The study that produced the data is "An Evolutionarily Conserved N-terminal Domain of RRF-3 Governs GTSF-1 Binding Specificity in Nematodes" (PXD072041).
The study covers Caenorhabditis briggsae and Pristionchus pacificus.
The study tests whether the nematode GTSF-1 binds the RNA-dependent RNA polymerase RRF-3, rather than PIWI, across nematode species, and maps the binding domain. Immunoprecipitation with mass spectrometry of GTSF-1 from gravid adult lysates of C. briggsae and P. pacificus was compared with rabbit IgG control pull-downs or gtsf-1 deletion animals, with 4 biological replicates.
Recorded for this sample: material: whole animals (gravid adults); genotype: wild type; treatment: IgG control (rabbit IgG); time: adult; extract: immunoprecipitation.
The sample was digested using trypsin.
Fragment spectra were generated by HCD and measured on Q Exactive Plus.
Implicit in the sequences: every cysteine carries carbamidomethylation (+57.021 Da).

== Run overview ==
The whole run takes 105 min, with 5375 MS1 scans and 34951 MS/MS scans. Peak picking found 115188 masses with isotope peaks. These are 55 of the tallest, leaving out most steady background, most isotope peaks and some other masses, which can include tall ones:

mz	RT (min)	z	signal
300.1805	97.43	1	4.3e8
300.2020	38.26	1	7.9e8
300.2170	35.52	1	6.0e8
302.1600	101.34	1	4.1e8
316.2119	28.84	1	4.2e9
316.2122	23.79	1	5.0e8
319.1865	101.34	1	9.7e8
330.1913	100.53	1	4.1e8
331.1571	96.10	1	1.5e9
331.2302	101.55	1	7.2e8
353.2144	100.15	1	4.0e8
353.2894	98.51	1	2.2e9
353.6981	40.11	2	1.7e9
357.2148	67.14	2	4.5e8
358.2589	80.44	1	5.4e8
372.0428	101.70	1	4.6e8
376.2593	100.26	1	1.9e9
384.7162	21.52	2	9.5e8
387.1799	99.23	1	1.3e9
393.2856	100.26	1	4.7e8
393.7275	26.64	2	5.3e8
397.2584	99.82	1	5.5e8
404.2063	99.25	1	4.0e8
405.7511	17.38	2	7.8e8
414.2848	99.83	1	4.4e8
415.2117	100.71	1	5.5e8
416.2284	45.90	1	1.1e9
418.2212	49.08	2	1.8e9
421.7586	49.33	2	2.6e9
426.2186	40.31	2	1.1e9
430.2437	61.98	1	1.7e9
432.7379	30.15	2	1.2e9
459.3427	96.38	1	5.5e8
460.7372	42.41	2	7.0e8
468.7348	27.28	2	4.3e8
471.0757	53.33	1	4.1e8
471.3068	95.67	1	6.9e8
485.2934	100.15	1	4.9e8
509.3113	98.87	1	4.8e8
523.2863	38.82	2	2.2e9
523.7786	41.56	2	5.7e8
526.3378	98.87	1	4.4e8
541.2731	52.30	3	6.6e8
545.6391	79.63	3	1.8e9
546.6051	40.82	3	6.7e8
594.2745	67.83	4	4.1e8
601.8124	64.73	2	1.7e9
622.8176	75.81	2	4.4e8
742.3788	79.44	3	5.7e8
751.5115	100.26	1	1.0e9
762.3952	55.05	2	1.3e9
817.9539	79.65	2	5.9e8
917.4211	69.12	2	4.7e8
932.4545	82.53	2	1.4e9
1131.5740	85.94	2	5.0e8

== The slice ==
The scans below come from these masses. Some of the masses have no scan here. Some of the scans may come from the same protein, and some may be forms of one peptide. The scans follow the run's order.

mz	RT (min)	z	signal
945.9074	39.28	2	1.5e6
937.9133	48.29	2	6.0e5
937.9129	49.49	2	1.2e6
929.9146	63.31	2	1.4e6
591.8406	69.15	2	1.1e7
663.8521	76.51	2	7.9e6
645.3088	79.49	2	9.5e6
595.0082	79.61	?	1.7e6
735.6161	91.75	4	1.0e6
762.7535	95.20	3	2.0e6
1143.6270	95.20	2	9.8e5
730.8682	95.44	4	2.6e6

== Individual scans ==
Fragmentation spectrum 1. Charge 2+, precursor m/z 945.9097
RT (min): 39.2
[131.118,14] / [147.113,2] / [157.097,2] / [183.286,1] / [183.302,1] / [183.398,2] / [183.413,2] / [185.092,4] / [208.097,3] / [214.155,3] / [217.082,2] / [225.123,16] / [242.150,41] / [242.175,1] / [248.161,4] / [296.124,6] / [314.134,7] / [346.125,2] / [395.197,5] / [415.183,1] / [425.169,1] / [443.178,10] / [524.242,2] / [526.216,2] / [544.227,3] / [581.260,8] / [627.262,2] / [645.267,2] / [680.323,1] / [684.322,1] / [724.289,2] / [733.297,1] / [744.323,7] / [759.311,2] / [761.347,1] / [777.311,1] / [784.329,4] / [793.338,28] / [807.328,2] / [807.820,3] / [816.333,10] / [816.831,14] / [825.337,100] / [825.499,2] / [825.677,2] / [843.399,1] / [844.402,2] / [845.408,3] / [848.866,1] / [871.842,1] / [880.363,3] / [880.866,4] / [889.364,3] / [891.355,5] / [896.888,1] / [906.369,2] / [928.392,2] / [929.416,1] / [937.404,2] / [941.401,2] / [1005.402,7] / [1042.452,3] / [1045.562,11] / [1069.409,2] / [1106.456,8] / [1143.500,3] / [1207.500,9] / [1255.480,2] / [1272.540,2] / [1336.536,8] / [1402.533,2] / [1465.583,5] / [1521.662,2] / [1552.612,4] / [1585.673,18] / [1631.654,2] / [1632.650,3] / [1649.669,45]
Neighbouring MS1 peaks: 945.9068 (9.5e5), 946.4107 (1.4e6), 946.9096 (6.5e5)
Best hit: IQPSEETTNM(ox)YGEM(ox)TK
Confidence in the match: 0.99
Source protein: glucuronosyltransferase (WBGene00091933, A0A2A6CZ85, Pristionchus pacificus)
Fragment matches:
* 147.113 = y(1)
* 157.097 = int PS-28
* 185.092 = int PS
* 214.155 = a(2)
* 217.082 = int SE
* 225.123 = b(2)-17
* 242.150 = b(2)
* 248.161 = y(2)
* 296.124 = int PSE-18
* 314.134 = int PSE
* 346.125 = int SEE
* 395.197 = y(3)
* 443.178 = int PSEE
* 524.242 = y(4)
* 544.227 = int PSEET
* 581.260 = y(5)
* 680.323 = y(6)-64
* 684.322 = b(6)
* 724.289 = y(12)-18^2
* 733.297 = y(12)^2
* 744.323 = y(6)
* 793.338 = y(14)-64^2
* 816.333 = y(14)-18^2
* 816.831 = y(14)-17^2
* 825.337 = y(14)^2
* 880.363 = y(15)-18^2
* 880.866 = y(15)-18^2 M+1
* 889.364 = y(15)^2
* 891.355 = y(7)
* 937.404 = precursor-17^2
* 941.401 = y(8)-64
* 1005.402 = y(8)
* 1042.452 = y(9)-64
* 1106.456 = y(9)
* 1143.500 = y(10)-64
* 1207.500 = y(10)
* 1272.540 = y(11)-64
* 1336.536 = y(11)
* 1465.583 = y(12)
* 1552.612 = y(13)
* 1585.673 = y(14)-64
* 1631.654 = y(14)-18
* 1632.650 = y(14)-17
* 1649.669 = y(14)

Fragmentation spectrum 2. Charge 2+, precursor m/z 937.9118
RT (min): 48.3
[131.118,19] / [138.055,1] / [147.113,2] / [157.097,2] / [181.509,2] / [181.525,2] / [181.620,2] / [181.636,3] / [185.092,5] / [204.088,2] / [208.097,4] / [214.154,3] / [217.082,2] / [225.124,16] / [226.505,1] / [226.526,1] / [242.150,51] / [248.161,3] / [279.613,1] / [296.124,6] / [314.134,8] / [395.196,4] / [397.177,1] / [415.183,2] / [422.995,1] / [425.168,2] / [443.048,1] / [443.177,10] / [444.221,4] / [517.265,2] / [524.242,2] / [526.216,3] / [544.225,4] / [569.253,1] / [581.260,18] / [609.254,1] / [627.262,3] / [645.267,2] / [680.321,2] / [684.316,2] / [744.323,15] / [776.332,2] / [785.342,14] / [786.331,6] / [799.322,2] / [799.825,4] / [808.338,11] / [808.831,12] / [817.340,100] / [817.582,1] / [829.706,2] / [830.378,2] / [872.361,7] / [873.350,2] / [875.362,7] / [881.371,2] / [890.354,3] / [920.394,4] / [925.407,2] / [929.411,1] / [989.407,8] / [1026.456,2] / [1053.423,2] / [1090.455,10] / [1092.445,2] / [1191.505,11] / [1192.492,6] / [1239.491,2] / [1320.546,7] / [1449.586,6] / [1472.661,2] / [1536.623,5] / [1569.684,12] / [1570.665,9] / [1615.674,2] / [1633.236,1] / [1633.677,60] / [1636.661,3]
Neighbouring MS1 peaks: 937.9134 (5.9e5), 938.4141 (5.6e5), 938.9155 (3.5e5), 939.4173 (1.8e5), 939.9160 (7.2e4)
Relative to scan 1, this peptide measures about 16.00 Da lighter. Recurring here: scan 1's b(2), b(6), y(1), y(2), y(3), y(4), y(5) and y(6). Shifted by that mass: scan 1's y(7) to 875.362, y(8) to 989.407, y(9) to 1090.455, y(10) to 1191.505, y(11) to 1320.546.
Best hit: IQPSEETTNMYGEM(ox)TK
Confidence in the match: 0.99
Source protein: glucuronosyltransferase (WBGene00091933, A0A2A6CZ85, Pristionchus pacificus)
Fragment matches:
* 147.113 = y(1)
* 157.097 = int PS-28
* 185.092 = int PS
* 214.154 = a(2)
* 217.082 = int SE
* 225.124 = b(2)-17
* 242.150 = b(2)
* 248.161 = y(2)
* 296.124 = int PSE-18
* 314.134 = int PSE
* 395.196 = y(3)
* 443.177 = int PSEE
* 517.265 = y(5)-64
* 524.242 = y(4)
* 544.225 = int PSEET
* 581.260 = y(5)
* 680.321 = y(6)-64
* 684.316 = b(6)
* 744.323 = y(6)
* 785.342 = y(14)-64^2
* 808.338 = y(14)-18^2
* 808.831 = y(14)-17^2
* 817.340 = y(14)^2
* 872.361 = y(15)-18^2
* 875.362 = y(7)
* 881.371 = y(15)^2
* 925.407 = y(8)-64
* 989.407 = y(8)
* 1026.456 = y(9)-64
* 1090.455 = y(9)
* 1191.505 = y(10)
* 1320.546 = y(11)
* 1449.586 = y(12)
* 1536.623 = y(13)
* 1569.684 = y(14)-64
* 1615.674 = y(14)-18
* 1633.677 = y(14)

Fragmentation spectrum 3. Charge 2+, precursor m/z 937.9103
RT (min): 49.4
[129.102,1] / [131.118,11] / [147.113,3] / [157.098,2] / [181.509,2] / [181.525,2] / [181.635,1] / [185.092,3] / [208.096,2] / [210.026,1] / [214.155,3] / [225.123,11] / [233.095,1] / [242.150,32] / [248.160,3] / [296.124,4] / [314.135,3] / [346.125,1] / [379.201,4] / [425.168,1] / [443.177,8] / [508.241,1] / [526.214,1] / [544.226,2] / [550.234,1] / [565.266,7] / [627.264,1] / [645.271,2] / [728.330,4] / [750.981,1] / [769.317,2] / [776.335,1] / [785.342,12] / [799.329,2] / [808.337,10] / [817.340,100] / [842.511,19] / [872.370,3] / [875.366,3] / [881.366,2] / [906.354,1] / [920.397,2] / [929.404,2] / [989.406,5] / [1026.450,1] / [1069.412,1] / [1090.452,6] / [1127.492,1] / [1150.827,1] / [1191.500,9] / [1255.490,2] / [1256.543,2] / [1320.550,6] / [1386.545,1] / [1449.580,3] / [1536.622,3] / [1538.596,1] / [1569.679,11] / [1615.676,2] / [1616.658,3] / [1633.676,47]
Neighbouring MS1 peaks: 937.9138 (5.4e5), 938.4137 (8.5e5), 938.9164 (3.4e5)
Same precursor as scan 2. A modification may sit on another residue here, which would move the fragments between the two sites. Recurring here: scan 2's y(9), y(10), y(11), y(12), y(13), y(14), y(14)^2 and y(15)^2.
Best hit: IQPSEETTNM(ox)YGEMTK
Confidence in the match: 0.99
Source protein: glucuronosyltransferase (WBGene00091933, A0A2A6CZ85, Pristionchus pacificus)
Fragment matches:
* 129.102 = y(1)-18
* 147.113 = y(1)
* 157.098 = int PS-28
* 185.092 = int PS
* 214.155 = a(2)
* 225.123 = b(2)-17
* 233.095 = int MT
* 242.150 = b(2)
* 248.160 = y(2)
* 296.124 = int PSE-18
* 314.135 = int PSE
* 346.125 = int SEE
* 379.201 = y(3)
* 443.177 = int PSEE
* 508.241 = y(4)
* 544.226 = int PSEET
* 565.266 = y(5)
* 645.271 = int PSEETT
* 728.330 = y(6)
* 785.342 = y(14)-64^2
* 808.337 = y(14)-18^2
* 817.340 = y(14)^2
* 872.370 = y(15)-18^2
* 875.366 = y(7)
* 881.366 = y(15)^2
* 929.404 = precursor-17^2
* 989.406 = y(8)
* 1026.450 = y(9)-64
* 1090.452 = y(9)
* 1191.500 = y(10)
* 1256.543 = y(11)-64
* 1320.550 = y(11)
* 1449.580 = y(12)
* 1536.622 = y(13)
* 1569.679 = y(14)-64
* 1615.676 = y(14)-18
* 1616.658 = y(14)-17
* 1633.676 = y(14)

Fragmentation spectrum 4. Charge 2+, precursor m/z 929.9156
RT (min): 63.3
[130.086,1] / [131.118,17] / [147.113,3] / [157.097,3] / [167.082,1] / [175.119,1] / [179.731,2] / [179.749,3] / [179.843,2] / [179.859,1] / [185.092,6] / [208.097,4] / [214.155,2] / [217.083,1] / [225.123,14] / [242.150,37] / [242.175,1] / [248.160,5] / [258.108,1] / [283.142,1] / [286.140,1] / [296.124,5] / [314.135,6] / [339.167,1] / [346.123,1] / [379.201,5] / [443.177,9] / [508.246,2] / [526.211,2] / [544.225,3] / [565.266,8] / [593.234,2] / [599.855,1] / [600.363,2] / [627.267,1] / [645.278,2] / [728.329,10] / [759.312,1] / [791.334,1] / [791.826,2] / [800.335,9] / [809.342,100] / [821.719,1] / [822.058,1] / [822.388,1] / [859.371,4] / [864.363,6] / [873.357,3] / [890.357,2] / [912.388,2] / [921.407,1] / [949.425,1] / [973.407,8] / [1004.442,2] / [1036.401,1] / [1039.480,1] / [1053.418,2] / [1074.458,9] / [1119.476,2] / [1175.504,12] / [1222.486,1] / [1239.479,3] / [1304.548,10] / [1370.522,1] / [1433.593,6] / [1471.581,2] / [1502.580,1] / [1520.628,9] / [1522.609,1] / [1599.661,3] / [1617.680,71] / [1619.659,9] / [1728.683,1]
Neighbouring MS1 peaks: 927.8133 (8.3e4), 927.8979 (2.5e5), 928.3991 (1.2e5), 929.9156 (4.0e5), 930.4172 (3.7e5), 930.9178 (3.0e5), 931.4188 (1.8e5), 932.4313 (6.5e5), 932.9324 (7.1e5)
Against scan 3, the neutral mass is about 15.99 Da lighter. Shared peaks include that scan's b(2), y(1), y(2), y(3), y(4), y(5) and y(6). Moved by the same mass: that scan's y(7) to 859.371, y(8) to 973.407, y(9) to 1074.458, y(10) to 1175.504, y(11) to 1304.548.
Best hit: IQPSEETTNMYGEMTK
Confidence in the match: 0.99
Source protein: glucuronosyltransferase (WBGene00091933, A0A2A6CZ85, Pristionchus pacificus)
Fragment matches:
* 130.086 = y(1)-17
* 147.113 = y(1)
* 157.097 = int PS-28
* 167.082 = int PS-18
* 185.092 = int PS
* 214.155 = a(2)
* 217.083 = int SE
* 225.123 = b(2)-17
* 242.150 = b(2)
* 248.160 = y(2)
* 296.124 = int PSE-18
* 314.135 = int PSE
* 346.123 = int SEE
* 379.201 = y(3)
* 443.177 = int PSEE
* 508.246 = y(4)
* 544.225 = int PSEET
* 565.266 = y(5)
* 728.329 = y(6)
* 800.335 = y(14)-18^2
* 809.342 = y(14)^2
* 859.371 = y(7)
* 864.363 = y(15)-18^2
* 921.407 = precursor-17^2
* 973.407 = y(8)
* 1074.458 = y(9)
* 1175.504 = y(10)
* 1304.548 = y(11)
* 1433.593 = y(12)
* 1520.628 = y(13)
* 1599.661 = y(14)-18
* 1617.680 = y(14)

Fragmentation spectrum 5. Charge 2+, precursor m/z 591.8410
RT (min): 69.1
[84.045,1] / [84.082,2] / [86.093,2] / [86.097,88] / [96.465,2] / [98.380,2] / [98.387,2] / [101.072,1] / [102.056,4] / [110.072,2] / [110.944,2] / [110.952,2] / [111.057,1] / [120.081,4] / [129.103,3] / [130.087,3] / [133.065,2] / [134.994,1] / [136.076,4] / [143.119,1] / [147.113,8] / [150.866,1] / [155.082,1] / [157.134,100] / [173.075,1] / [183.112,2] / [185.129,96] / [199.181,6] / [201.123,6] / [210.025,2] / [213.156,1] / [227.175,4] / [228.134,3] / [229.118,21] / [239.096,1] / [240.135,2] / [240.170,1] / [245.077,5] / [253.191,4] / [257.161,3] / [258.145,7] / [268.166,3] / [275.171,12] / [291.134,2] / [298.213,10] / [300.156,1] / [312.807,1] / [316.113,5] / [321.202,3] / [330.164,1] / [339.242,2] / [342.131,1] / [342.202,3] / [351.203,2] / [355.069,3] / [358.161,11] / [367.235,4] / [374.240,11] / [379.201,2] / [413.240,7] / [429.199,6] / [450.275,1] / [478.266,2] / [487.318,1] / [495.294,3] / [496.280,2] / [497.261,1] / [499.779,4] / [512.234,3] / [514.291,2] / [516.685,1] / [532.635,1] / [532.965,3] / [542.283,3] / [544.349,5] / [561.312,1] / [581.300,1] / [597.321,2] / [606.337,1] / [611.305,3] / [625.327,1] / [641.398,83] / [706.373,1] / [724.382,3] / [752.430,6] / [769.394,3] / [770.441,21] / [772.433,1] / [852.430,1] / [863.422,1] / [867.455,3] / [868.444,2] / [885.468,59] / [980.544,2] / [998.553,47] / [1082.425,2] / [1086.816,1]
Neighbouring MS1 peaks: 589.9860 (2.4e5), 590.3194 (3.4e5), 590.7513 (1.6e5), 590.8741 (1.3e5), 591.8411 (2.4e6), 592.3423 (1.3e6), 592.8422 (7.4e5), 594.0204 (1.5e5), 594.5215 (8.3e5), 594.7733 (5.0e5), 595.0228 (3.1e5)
Best hit: ALLDEPGLVQK
Confidence in the match: 0.99
Source protein: glucuronosyltransferase (WBGene00091933, A0A2A6CZ85, Pristionchus pacificus)
Fragment matches:
* 84.045 = imm. E-18
* 84.082 = imm. K-17
* 86.097 = imm. L/I
* 101.072 = imm. Q
* 102.056 = imm. E
* 129.103 = y(1)-18
* 130.087 = y(1)-17
* 147.113 = y(1)
* 155.082 = int PG
* 157.134 = a(2)
* 185.129 = b(2)
* 199.181 = int LL-28
* 201.123 = int LD-28
* 227.175 = int LL
* 228.134 = int VQ
* 229.118 = int LD
* 245.077 = int DE
* 257.161 = y(2)-18
* 258.145 = y(2)-17
* 268.166 = int PGL
* 275.171 = y(2)
* 298.213 = b(3)
* 321.202 = y(6)^2
* 342.131 = int DEP
* 342.202 = int LLD
* 358.161 = int LDE
* 367.235 = int PGLV
* 374.240 = y(3)
* 413.240 = b(4)
* 495.294 = int PGLVQ
* 499.779 = y(9)^2
* 514.291 = a(5)
* 542.283 = b(5)
* 544.349 = y(5)
* 641.398 = y(6)
* 752.430 = y(7)-18
* 770.441 = y(7)
* 867.455 = y(8)-18
* 868.444 = y(8)-17
* 885.468 = y(8)
* 980.544 = y(9)-18
* 998.553 = y(9)

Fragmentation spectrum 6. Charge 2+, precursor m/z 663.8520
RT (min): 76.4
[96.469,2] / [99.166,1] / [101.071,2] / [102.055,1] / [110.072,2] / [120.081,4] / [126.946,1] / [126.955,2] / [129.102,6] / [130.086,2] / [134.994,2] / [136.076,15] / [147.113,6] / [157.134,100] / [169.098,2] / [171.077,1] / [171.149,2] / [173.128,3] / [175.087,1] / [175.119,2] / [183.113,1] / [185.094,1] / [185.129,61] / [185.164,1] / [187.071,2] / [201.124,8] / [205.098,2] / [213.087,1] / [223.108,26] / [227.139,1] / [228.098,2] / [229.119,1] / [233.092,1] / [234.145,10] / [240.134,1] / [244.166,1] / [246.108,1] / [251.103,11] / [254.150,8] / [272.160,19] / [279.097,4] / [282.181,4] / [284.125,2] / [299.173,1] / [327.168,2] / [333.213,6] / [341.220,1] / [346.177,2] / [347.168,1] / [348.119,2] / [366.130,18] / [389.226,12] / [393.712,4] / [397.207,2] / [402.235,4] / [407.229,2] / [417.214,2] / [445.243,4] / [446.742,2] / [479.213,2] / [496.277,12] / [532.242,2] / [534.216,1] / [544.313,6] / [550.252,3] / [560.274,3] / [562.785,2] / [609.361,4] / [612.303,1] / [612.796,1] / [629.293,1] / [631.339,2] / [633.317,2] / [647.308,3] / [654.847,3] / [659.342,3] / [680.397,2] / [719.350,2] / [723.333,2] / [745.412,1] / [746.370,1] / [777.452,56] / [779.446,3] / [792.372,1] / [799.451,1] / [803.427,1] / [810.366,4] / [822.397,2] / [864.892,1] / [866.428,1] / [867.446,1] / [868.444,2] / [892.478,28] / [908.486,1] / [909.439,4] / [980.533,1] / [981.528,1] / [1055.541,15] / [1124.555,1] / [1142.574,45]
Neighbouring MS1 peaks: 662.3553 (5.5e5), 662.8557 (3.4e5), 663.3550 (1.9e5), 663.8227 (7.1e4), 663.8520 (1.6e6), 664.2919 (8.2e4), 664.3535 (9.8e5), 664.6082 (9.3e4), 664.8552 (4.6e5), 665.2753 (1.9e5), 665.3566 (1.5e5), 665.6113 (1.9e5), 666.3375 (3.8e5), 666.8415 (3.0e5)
Best hit: ALSYDPALYVSK
Confidence in the match: 0.99
Source protein: glucuronosyltransferase (WBGene00091933, A0A2A6CZ85, Pristionchus pacificus)
Fragment matches:
* 129.102 = y(1)-18
* 130.086 = y(1)-17
* 136.076 = imm. Y
* 147.113 = y(1)
* 157.134 = a(2)
* 169.098 = int PA
* 173.128 = int LS-28
* 183.113 = int LS-18
* 185.129 = b(2)
* 201.124 = int LS
* 213.087 = int DP
* 223.108 = int SY-28
* 233.092 = int SY-18
* 234.145 = y(2)
* 244.166 = a(3)
* 251.103 = int SY
* 254.150 = b(3)-18
* 272.160 = b(3)
* 279.097 = int YD
* 282.181 = int PAL
* 284.125 = int DPA
* 333.213 = y(3)
* 348.119 = int SYD-18
* 366.130 = int SYD
* 389.226 = y(7)^2
* 397.207 = int DPAL
* 417.214 = b(4)-18
* 445.243 = int PALY
* 446.742 = y(8)^2
* 479.213 = int LSYD
* 496.277 = y(4)
* 532.242 = b(5)-18
* 544.313 = int PALYV
* 550.252 = b(5)
* 562.785 = y(10)-18^2
* 609.361 = y(5)
* 629.293 = b(6)-18
* 647.308 = b(6)
* 654.847 = precursor-18^2
* 680.397 = y(6)
* 777.452 = y(7)
* 892.478 = y(8)
* 1055.541 = y(9)
* 1124.555 = y(10)-18
* 1142.574 = y(10)

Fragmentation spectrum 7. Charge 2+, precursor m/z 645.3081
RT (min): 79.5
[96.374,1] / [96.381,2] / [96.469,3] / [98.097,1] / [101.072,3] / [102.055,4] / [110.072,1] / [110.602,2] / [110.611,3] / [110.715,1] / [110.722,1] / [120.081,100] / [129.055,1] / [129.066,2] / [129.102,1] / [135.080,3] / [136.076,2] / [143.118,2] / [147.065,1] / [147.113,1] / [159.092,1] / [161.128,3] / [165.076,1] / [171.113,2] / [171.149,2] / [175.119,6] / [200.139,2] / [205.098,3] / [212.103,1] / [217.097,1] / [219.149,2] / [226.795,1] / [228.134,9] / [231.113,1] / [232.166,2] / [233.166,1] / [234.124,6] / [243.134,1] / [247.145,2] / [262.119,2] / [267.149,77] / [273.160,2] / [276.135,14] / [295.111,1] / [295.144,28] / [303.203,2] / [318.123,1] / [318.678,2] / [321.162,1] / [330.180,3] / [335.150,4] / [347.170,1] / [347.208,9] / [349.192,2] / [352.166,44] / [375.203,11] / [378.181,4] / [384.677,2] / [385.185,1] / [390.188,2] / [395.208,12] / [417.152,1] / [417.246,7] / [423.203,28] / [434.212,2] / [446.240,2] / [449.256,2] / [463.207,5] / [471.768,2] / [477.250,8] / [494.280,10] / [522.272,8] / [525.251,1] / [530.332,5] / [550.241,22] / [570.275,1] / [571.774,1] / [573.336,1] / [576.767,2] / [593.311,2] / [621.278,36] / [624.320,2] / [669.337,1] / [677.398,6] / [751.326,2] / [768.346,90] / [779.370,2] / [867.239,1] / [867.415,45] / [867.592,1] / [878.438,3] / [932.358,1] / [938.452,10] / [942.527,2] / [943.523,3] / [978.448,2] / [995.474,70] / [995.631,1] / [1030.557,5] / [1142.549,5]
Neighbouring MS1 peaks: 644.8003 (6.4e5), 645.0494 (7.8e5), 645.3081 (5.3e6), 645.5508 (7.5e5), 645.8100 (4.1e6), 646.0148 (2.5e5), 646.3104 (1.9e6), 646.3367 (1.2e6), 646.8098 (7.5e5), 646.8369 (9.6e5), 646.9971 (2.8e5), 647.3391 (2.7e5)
Best hit: FFGAVFASQCR
Confidence in the match: 0.99
Source protein: glucuronosyltransferase (WBGene00091933, A0A2A6CZ85, Pristionchus pacificus)
Fragment matches:
* 101.072 = imm. Q
* 120.081 = imm. F
* 129.066 = int GA
* 143.118 = int AV-28
* 171.113 = int AV
* 175.119 = y(1)
* 205.098 = int FG
* 219.149 = int VF-28
* 228.134 = int GAV
* 247.145 = int VF
* 267.149 = a(2)
* 276.135 = int FGA
* 295.144 = b(2)
* 318.123 = y(2)-17
* 335.150 = y(2)
* 352.166 = b(3)
* 375.203 = int FGAV
* 384.677 = y(6)^2
* 395.208 = a(4)
* 423.203 = b(4)
* 434.212 = y(7)^2
* 463.207 = y(3)
* 494.280 = a(5)
* 522.272 = b(5)
* 550.241 = y(4)
* 571.774 = y(10)^2
* 621.278 = y(5)
* 669.337 = b(6)
* 751.326 = y(6)-17
* 768.346 = y(6)
* 867.415 = y(7)
* 938.452 = y(8)
* 978.448 = y(9)-17
* 995.474 = y(9)
* 1142.549 = y(10)

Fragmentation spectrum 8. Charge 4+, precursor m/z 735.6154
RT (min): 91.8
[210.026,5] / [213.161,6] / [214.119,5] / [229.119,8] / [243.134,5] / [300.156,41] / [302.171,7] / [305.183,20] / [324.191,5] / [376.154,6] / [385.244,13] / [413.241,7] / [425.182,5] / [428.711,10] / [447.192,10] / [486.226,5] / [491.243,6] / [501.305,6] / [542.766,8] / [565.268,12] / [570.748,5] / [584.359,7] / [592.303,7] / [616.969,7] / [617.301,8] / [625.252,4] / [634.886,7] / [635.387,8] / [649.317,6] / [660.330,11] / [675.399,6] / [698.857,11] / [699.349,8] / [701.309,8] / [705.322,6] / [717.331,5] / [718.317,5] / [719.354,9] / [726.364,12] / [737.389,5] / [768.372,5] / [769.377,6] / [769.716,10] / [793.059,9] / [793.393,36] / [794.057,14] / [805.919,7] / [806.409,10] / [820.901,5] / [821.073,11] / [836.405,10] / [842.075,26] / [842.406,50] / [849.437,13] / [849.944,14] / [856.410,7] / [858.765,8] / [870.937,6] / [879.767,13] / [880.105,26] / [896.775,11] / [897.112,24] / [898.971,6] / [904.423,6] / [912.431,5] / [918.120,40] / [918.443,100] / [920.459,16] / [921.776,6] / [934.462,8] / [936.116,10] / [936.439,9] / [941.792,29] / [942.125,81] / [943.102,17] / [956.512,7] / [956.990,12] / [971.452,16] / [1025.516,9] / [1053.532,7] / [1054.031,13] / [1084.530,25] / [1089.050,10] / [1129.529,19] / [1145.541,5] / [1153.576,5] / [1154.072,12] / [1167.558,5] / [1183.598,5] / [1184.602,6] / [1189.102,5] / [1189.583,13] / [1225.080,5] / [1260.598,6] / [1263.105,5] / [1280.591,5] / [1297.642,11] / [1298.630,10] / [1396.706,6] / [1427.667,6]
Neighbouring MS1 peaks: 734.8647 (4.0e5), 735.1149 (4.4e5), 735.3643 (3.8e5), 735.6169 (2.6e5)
Best hit: IADIM(ox)AEAGHDVSTIVNVIDHEVADGTK via the M+3 peak
Confidence in the match: 0.99
Source protein: glucuronosyltransferase (WBGene00091933, A0A2A6CZ85, Pristionchus pacificus)
Fragment matches:
* 213.161 = int IV
* 214.119 = int VN
* 229.119 = int DI
* 300.156 = b(3)
* 302.171 = int STI
* 305.183 = y(3)
* 376.154 = int DIM(ox)
* 385.244 = a(4)
* 413.241 = b(4)
* 428.711 = y(8)^2
* 447.192 = int ADIM(ox)
* 486.226 = y(9)^2
* 491.243 = y(5)
* 542.766 = y(10)^2
* 570.748 = b(11)^2
* 592.303 = y(11)^2
* 649.317 = y(12)^2
* 698.857 = y(13)^2
* 705.322 = b(14)-18^2
* 719.354 = y(7)
* 726.364 = y(21)^3
* 769.377 = y(22)^3
* 769.716 = y(22)^3 M+1
* 793.059 = y(23)^3
* 793.393 = y(23)^3 M+1
* 805.919 = y(15)^2
* 842.075 = y(24)^3
* 842.406 = y(24)^3 M+1
* 849.437 = y(16)^2
* 849.944 = y(16)^2 M+1
* 856.410 = y(8)
* 879.767 = y(25)^3
* 880.105 = y(25)^3 M+1
* 897.112 = b(26)^3
* 898.971 = y(17)^2
* 918.120 = y(26)^3
* 918.443 = b(18)-17^2
* 941.792 = y(27)^3
* 942.125 = y(27)^3 M+1
* 971.452 = y(9)
* 1053.532 = y(20)^2
* 1054.031 = y(20)^2 M+1
* 1084.530 = y(10)
* 1089.050 = y(21)^2
* 1153.576 = y(22)^2
* 1154.072 = y(22)^2 M+1
* 1183.598 = y(11)
* 1184.602 = y(11) M+1
* 1189.102 = y(23)^2
* 1280.591 = y(12)-17
* 1297.642 = y(12)
* 1396.706 = y(13)
* 1427.667 = b(14)

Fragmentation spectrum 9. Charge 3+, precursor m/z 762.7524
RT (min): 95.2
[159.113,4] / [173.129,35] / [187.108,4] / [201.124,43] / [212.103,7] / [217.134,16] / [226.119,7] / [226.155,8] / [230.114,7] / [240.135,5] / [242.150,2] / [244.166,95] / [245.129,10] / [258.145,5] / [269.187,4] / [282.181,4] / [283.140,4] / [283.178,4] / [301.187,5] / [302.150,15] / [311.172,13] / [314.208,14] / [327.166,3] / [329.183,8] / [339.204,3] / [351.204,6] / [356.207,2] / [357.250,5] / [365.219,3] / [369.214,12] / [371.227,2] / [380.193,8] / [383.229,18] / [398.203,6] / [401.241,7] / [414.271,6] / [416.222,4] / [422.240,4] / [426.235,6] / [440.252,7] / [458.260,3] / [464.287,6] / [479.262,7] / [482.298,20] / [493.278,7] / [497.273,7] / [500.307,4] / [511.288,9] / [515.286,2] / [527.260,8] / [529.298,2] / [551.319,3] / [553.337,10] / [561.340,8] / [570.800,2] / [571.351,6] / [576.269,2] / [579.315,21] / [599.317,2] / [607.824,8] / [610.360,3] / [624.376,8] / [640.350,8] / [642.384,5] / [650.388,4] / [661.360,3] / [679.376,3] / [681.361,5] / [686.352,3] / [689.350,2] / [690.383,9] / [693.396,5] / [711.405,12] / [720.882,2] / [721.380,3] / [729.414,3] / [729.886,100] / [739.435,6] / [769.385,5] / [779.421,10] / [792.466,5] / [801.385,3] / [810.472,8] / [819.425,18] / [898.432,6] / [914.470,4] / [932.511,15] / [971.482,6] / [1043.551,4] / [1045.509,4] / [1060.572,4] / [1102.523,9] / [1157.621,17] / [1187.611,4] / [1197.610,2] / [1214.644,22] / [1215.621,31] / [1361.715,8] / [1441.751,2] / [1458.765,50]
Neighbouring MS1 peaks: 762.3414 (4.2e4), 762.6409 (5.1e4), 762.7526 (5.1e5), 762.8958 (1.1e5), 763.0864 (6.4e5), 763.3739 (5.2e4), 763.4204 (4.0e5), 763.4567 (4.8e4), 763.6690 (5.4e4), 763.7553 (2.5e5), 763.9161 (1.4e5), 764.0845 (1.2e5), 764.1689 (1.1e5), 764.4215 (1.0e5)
Best hit: SLISVAASVPFGPQLEEFGIPK
Confidence in the match: 0.99
Source protein: glucuronosyltransferase (WBGene00091933, A0A2A6CZ85, Pristionchus pacificus)
Fragment matches:
* 159.113 = int SV-28
* 173.129 = a(2)
* 187.108 = int SV
* 201.124 = b(2)
* 212.103 = int AAS-18
* 217.134 = int PF-28
* 226.119 = int PQ
* 226.155 = y(2)-18
* 230.114 = int AAS
* 240.135 = int SVA-18
* 242.150 = int QL
* 244.166 = y(2)
* 245.129 = int PF
* 258.145 = int SVA
* 283.140 = int GPQ
* 302.150 = int PFG
* 314.208 = b(3)
* 329.183 = int SVAA
* 339.204 = int PQL
* 357.250 = y(3)
* 371.227 = int ISVA
* 383.229 = b(4)-18
* 401.241 = b(4)
* 414.271 = y(4)
* 482.298 = b(5)-18
* 500.307 = b(5)
* 527.260 = int PFGPQ
* 553.337 = b(6)-18
* 561.340 = y(5)
* 570.800 = y(10)-17^2
* 571.351 = b(6)
* 579.315 = y(10)^2
* 599.317 = y(11)-17^2
* 607.824 = y(11)^2
* 624.376 = b(7)-18
* 640.350 = int PFGPQL
* 642.384 = b(7)
* 681.361 = y(12)^2
* 690.383 = y(6)
* 711.405 = b(8)-18
* 720.882 = y(13)-18^2
* 721.380 = y(13)-17^2
* 729.414 = b(8)
* 729.886 = y(13)^2
* 779.421 = y(14)^2
* 810.472 = b(9)-18
* 819.425 = y(7)
* 932.511 = y(8)
* 1060.572 = y(9)
* 1157.621 = y(10)
* 1197.610 = y(11)-17
* 1214.644 = y(11)
* 1361.715 = y(12)
* 1458.765 = y(13)

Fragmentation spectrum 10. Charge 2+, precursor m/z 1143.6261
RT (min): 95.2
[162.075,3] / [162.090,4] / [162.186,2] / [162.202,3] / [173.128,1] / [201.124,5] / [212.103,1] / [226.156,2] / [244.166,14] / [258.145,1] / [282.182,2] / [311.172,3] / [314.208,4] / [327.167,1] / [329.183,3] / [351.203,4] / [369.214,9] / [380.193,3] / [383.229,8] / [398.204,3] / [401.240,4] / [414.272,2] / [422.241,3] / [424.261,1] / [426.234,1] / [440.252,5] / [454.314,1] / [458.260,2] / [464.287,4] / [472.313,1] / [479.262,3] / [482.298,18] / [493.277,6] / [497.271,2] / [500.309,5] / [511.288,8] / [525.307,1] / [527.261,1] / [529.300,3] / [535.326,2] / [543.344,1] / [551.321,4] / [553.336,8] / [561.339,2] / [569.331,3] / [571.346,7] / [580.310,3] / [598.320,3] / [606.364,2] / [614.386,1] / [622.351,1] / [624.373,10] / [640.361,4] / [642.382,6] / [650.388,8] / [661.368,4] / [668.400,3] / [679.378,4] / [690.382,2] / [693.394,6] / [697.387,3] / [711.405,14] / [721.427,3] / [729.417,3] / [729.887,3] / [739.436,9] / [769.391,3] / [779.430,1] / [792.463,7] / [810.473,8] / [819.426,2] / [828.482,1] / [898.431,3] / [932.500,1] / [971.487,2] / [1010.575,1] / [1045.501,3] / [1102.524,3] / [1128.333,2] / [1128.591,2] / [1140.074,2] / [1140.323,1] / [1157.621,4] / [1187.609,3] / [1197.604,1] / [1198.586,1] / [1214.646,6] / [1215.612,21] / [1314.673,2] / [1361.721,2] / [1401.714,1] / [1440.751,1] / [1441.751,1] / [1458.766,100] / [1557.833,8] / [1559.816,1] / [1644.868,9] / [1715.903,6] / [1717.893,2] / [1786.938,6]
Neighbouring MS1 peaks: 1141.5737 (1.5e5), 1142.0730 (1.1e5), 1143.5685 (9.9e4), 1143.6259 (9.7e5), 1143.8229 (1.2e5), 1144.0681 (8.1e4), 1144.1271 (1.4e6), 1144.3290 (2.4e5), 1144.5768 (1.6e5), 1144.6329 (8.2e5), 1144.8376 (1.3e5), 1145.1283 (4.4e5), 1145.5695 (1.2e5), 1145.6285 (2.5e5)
The same neutral mass as scan 9, at another charge and at about the same time. Recurring here: scan 9's y(5), y(6), y(7), y(10), y(11), y(12), y(13) and y(13)^2.
Best hit: SLISVAASVPFGPQLEEFGIPK
Confidence in the match: 0.99
Source protein: glucuronosyltransferase (WBGene00091933, A0A2A6CZ85, Pristionchus pacificus)
Fragment matches:
* 173.128 = a(2)
* 201.124 = b(2)
* 226.156 = y(2)-18
* 244.166 = y(2)
* 258.145 = int SVA
* 314.208 = b(3)
* 329.183 = int SVAA
* 383.229 = b(4)-18
* 401.240 = b(4)
* 414.272 = y(4)
* 472.313 = a(5)
* 482.298 = b(5)-18
* 500.309 = b(5)
* 527.261 = int PFGPQ
* 553.336 = b(6)-18
* 561.339 = y(5)
* 571.346 = b(6)
* 614.386 = a(7)
* 624.373 = b(7)-18
* 642.382 = b(7)
* 690.382 = y(6)
* 711.405 = b(8)-18
* 729.417 = b(8)
* 729.887 = y(13)^2
* 810.473 = b(9)-18
* 819.426 = y(7)
* 828.482 = b(9)
* 1157.621 = y(10)
* 1214.646 = y(11)
* 1361.721 = y(12)
* 1440.751 = y(13)-18
* 1441.751 = y(13)-17
* 1458.766 = y(13)
* 1557.833 = y(14)
* 1644.868 = y(15)
* 1715.903 = y(16)
* 1786.938 = y(17)

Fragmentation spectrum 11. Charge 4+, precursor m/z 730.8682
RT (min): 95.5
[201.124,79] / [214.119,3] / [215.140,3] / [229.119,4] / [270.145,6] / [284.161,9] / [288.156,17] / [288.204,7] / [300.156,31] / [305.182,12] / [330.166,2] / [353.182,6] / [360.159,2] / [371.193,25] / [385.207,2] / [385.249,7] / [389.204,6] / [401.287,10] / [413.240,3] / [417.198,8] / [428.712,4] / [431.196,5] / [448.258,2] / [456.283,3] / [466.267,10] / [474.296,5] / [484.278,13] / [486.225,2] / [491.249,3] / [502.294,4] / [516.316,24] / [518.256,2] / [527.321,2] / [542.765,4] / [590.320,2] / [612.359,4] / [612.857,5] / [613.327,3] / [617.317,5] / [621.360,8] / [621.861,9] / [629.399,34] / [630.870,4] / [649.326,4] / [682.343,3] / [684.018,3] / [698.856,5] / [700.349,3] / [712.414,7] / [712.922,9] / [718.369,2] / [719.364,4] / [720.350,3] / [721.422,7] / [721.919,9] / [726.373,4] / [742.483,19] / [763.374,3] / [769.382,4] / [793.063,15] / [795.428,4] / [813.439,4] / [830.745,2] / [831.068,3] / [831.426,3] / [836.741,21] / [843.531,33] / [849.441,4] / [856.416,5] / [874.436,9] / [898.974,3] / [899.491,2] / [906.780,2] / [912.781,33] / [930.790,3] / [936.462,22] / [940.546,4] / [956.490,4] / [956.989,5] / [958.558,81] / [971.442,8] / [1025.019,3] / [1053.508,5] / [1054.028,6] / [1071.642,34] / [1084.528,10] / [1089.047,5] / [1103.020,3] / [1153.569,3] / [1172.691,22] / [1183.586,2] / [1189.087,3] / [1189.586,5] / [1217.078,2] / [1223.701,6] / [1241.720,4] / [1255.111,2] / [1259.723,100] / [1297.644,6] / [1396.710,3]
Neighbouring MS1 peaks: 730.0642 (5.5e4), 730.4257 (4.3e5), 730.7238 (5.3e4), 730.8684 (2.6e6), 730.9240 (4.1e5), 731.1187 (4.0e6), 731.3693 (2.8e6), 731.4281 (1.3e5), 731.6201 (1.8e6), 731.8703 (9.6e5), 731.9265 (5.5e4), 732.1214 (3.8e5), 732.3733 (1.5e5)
Best hit: IADIMAEAGHDVSTIVNVIDHEVADGTK
Confidence in the match: 0.99
Source protein: glucuronosyltransferase (WBGene00091933, A0A2A6CZ85, Pristionchus pacificus)
Fragment matches:
* 288.156 = y(3)-17
* 300.156 = b(3)
* 305.182 = y(3)
* 360.159 = int DIM
* 413.240 = b(4)
* 428.712 = y(8)^2
* 431.196 = int ADIM
* 486.225 = y(9)^2
* 491.249 = y(5)
* 542.765 = y(10)^2
* 590.320 = y(6)
* 649.326 = y(12)^2
* 698.856 = y(13)^2
* 719.364 = y(7)
* 726.373 = y(21)^3
* 769.382 = y(22)^3
* 793.063 = y(23)^3
* 836.741 = y(24)^3
* 849.441 = y(16)^2
* 856.416 = y(8)
* 874.436 = y(25)^3
* 898.974 = y(17)^2
* 912.781 = y(26)^3
* 936.462 = y(27)^3
* 956.490 = y(18)^2
* 956.989 = y(18)^2 M+1
* 971.442 = y(9)
* 1025.019 = y(19)^2
* 1084.528 = y(10)
* 1089.047 = y(21)^2
* 1153.569 = y(22)^2
* 1183.586 = y(11)
* 1189.087 = y(23)^2
* 1189.586 = y(23)^2 M+1
* 1297.644 = y(12)
* 1396.710 = y(13)

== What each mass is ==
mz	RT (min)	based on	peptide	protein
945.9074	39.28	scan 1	IQPSEETTNM(ox)YGEM(ox)TK	glucuronosyltransferase (A0A2A6CZ85)
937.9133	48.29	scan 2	IQPSEETTNMYGEM(ox)TK	glucuronosyltransferase (A0A2A6CZ85)
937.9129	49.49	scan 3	IQPSEETTNM(ox)YGEMTK	glucuronosyltransferase (A0A2A6CZ85)
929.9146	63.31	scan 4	IQPSEETTNMYGEMTK	glucuronosyltransferase (A0A2A6CZ85)
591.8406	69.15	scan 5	ALLDEPGLVQK	glucuronosyltransferase (A0A2A6CZ85)
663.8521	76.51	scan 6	ALSYDPALYVSK	glucuronosyltransferase (A0A2A6CZ85)
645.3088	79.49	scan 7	FFGAVFASQCR	glucuronosyltransferase (A0A2A6CZ85)
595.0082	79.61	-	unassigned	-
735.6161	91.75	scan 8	IADIM(ox)AEAGHDVSTIVNVIDHEVADGTK via the M+3 peak	glucuronosyltransferase (A0A2A6CZ85)
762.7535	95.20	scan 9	SLISVAASVPFGPQLEEFGIPK	glucuronosyltransferase (A0A2A6CZ85)
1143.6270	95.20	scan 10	SLISVAASVPFGPQLEEFGIPK	glucuronosyltransferase (A0A2A6CZ85)
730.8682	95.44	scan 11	IADIMAEAGHDVSTIVNVIDHEVADGTK	glucuronosyltransferase (A0A2A6CZ85)

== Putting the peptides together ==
- Scans 1, 2, 3, 4, 5, 6, 7, 8, 9, 10 and 11: 6 peptides of glucuronosyltransferase (WBGene00091933, A0A2A6CZ85, Pristionchus pacificus). These scans cover residues 3175-3202, 3209-3224, 3246-3267 and 3296-3329 of its 3673 residues.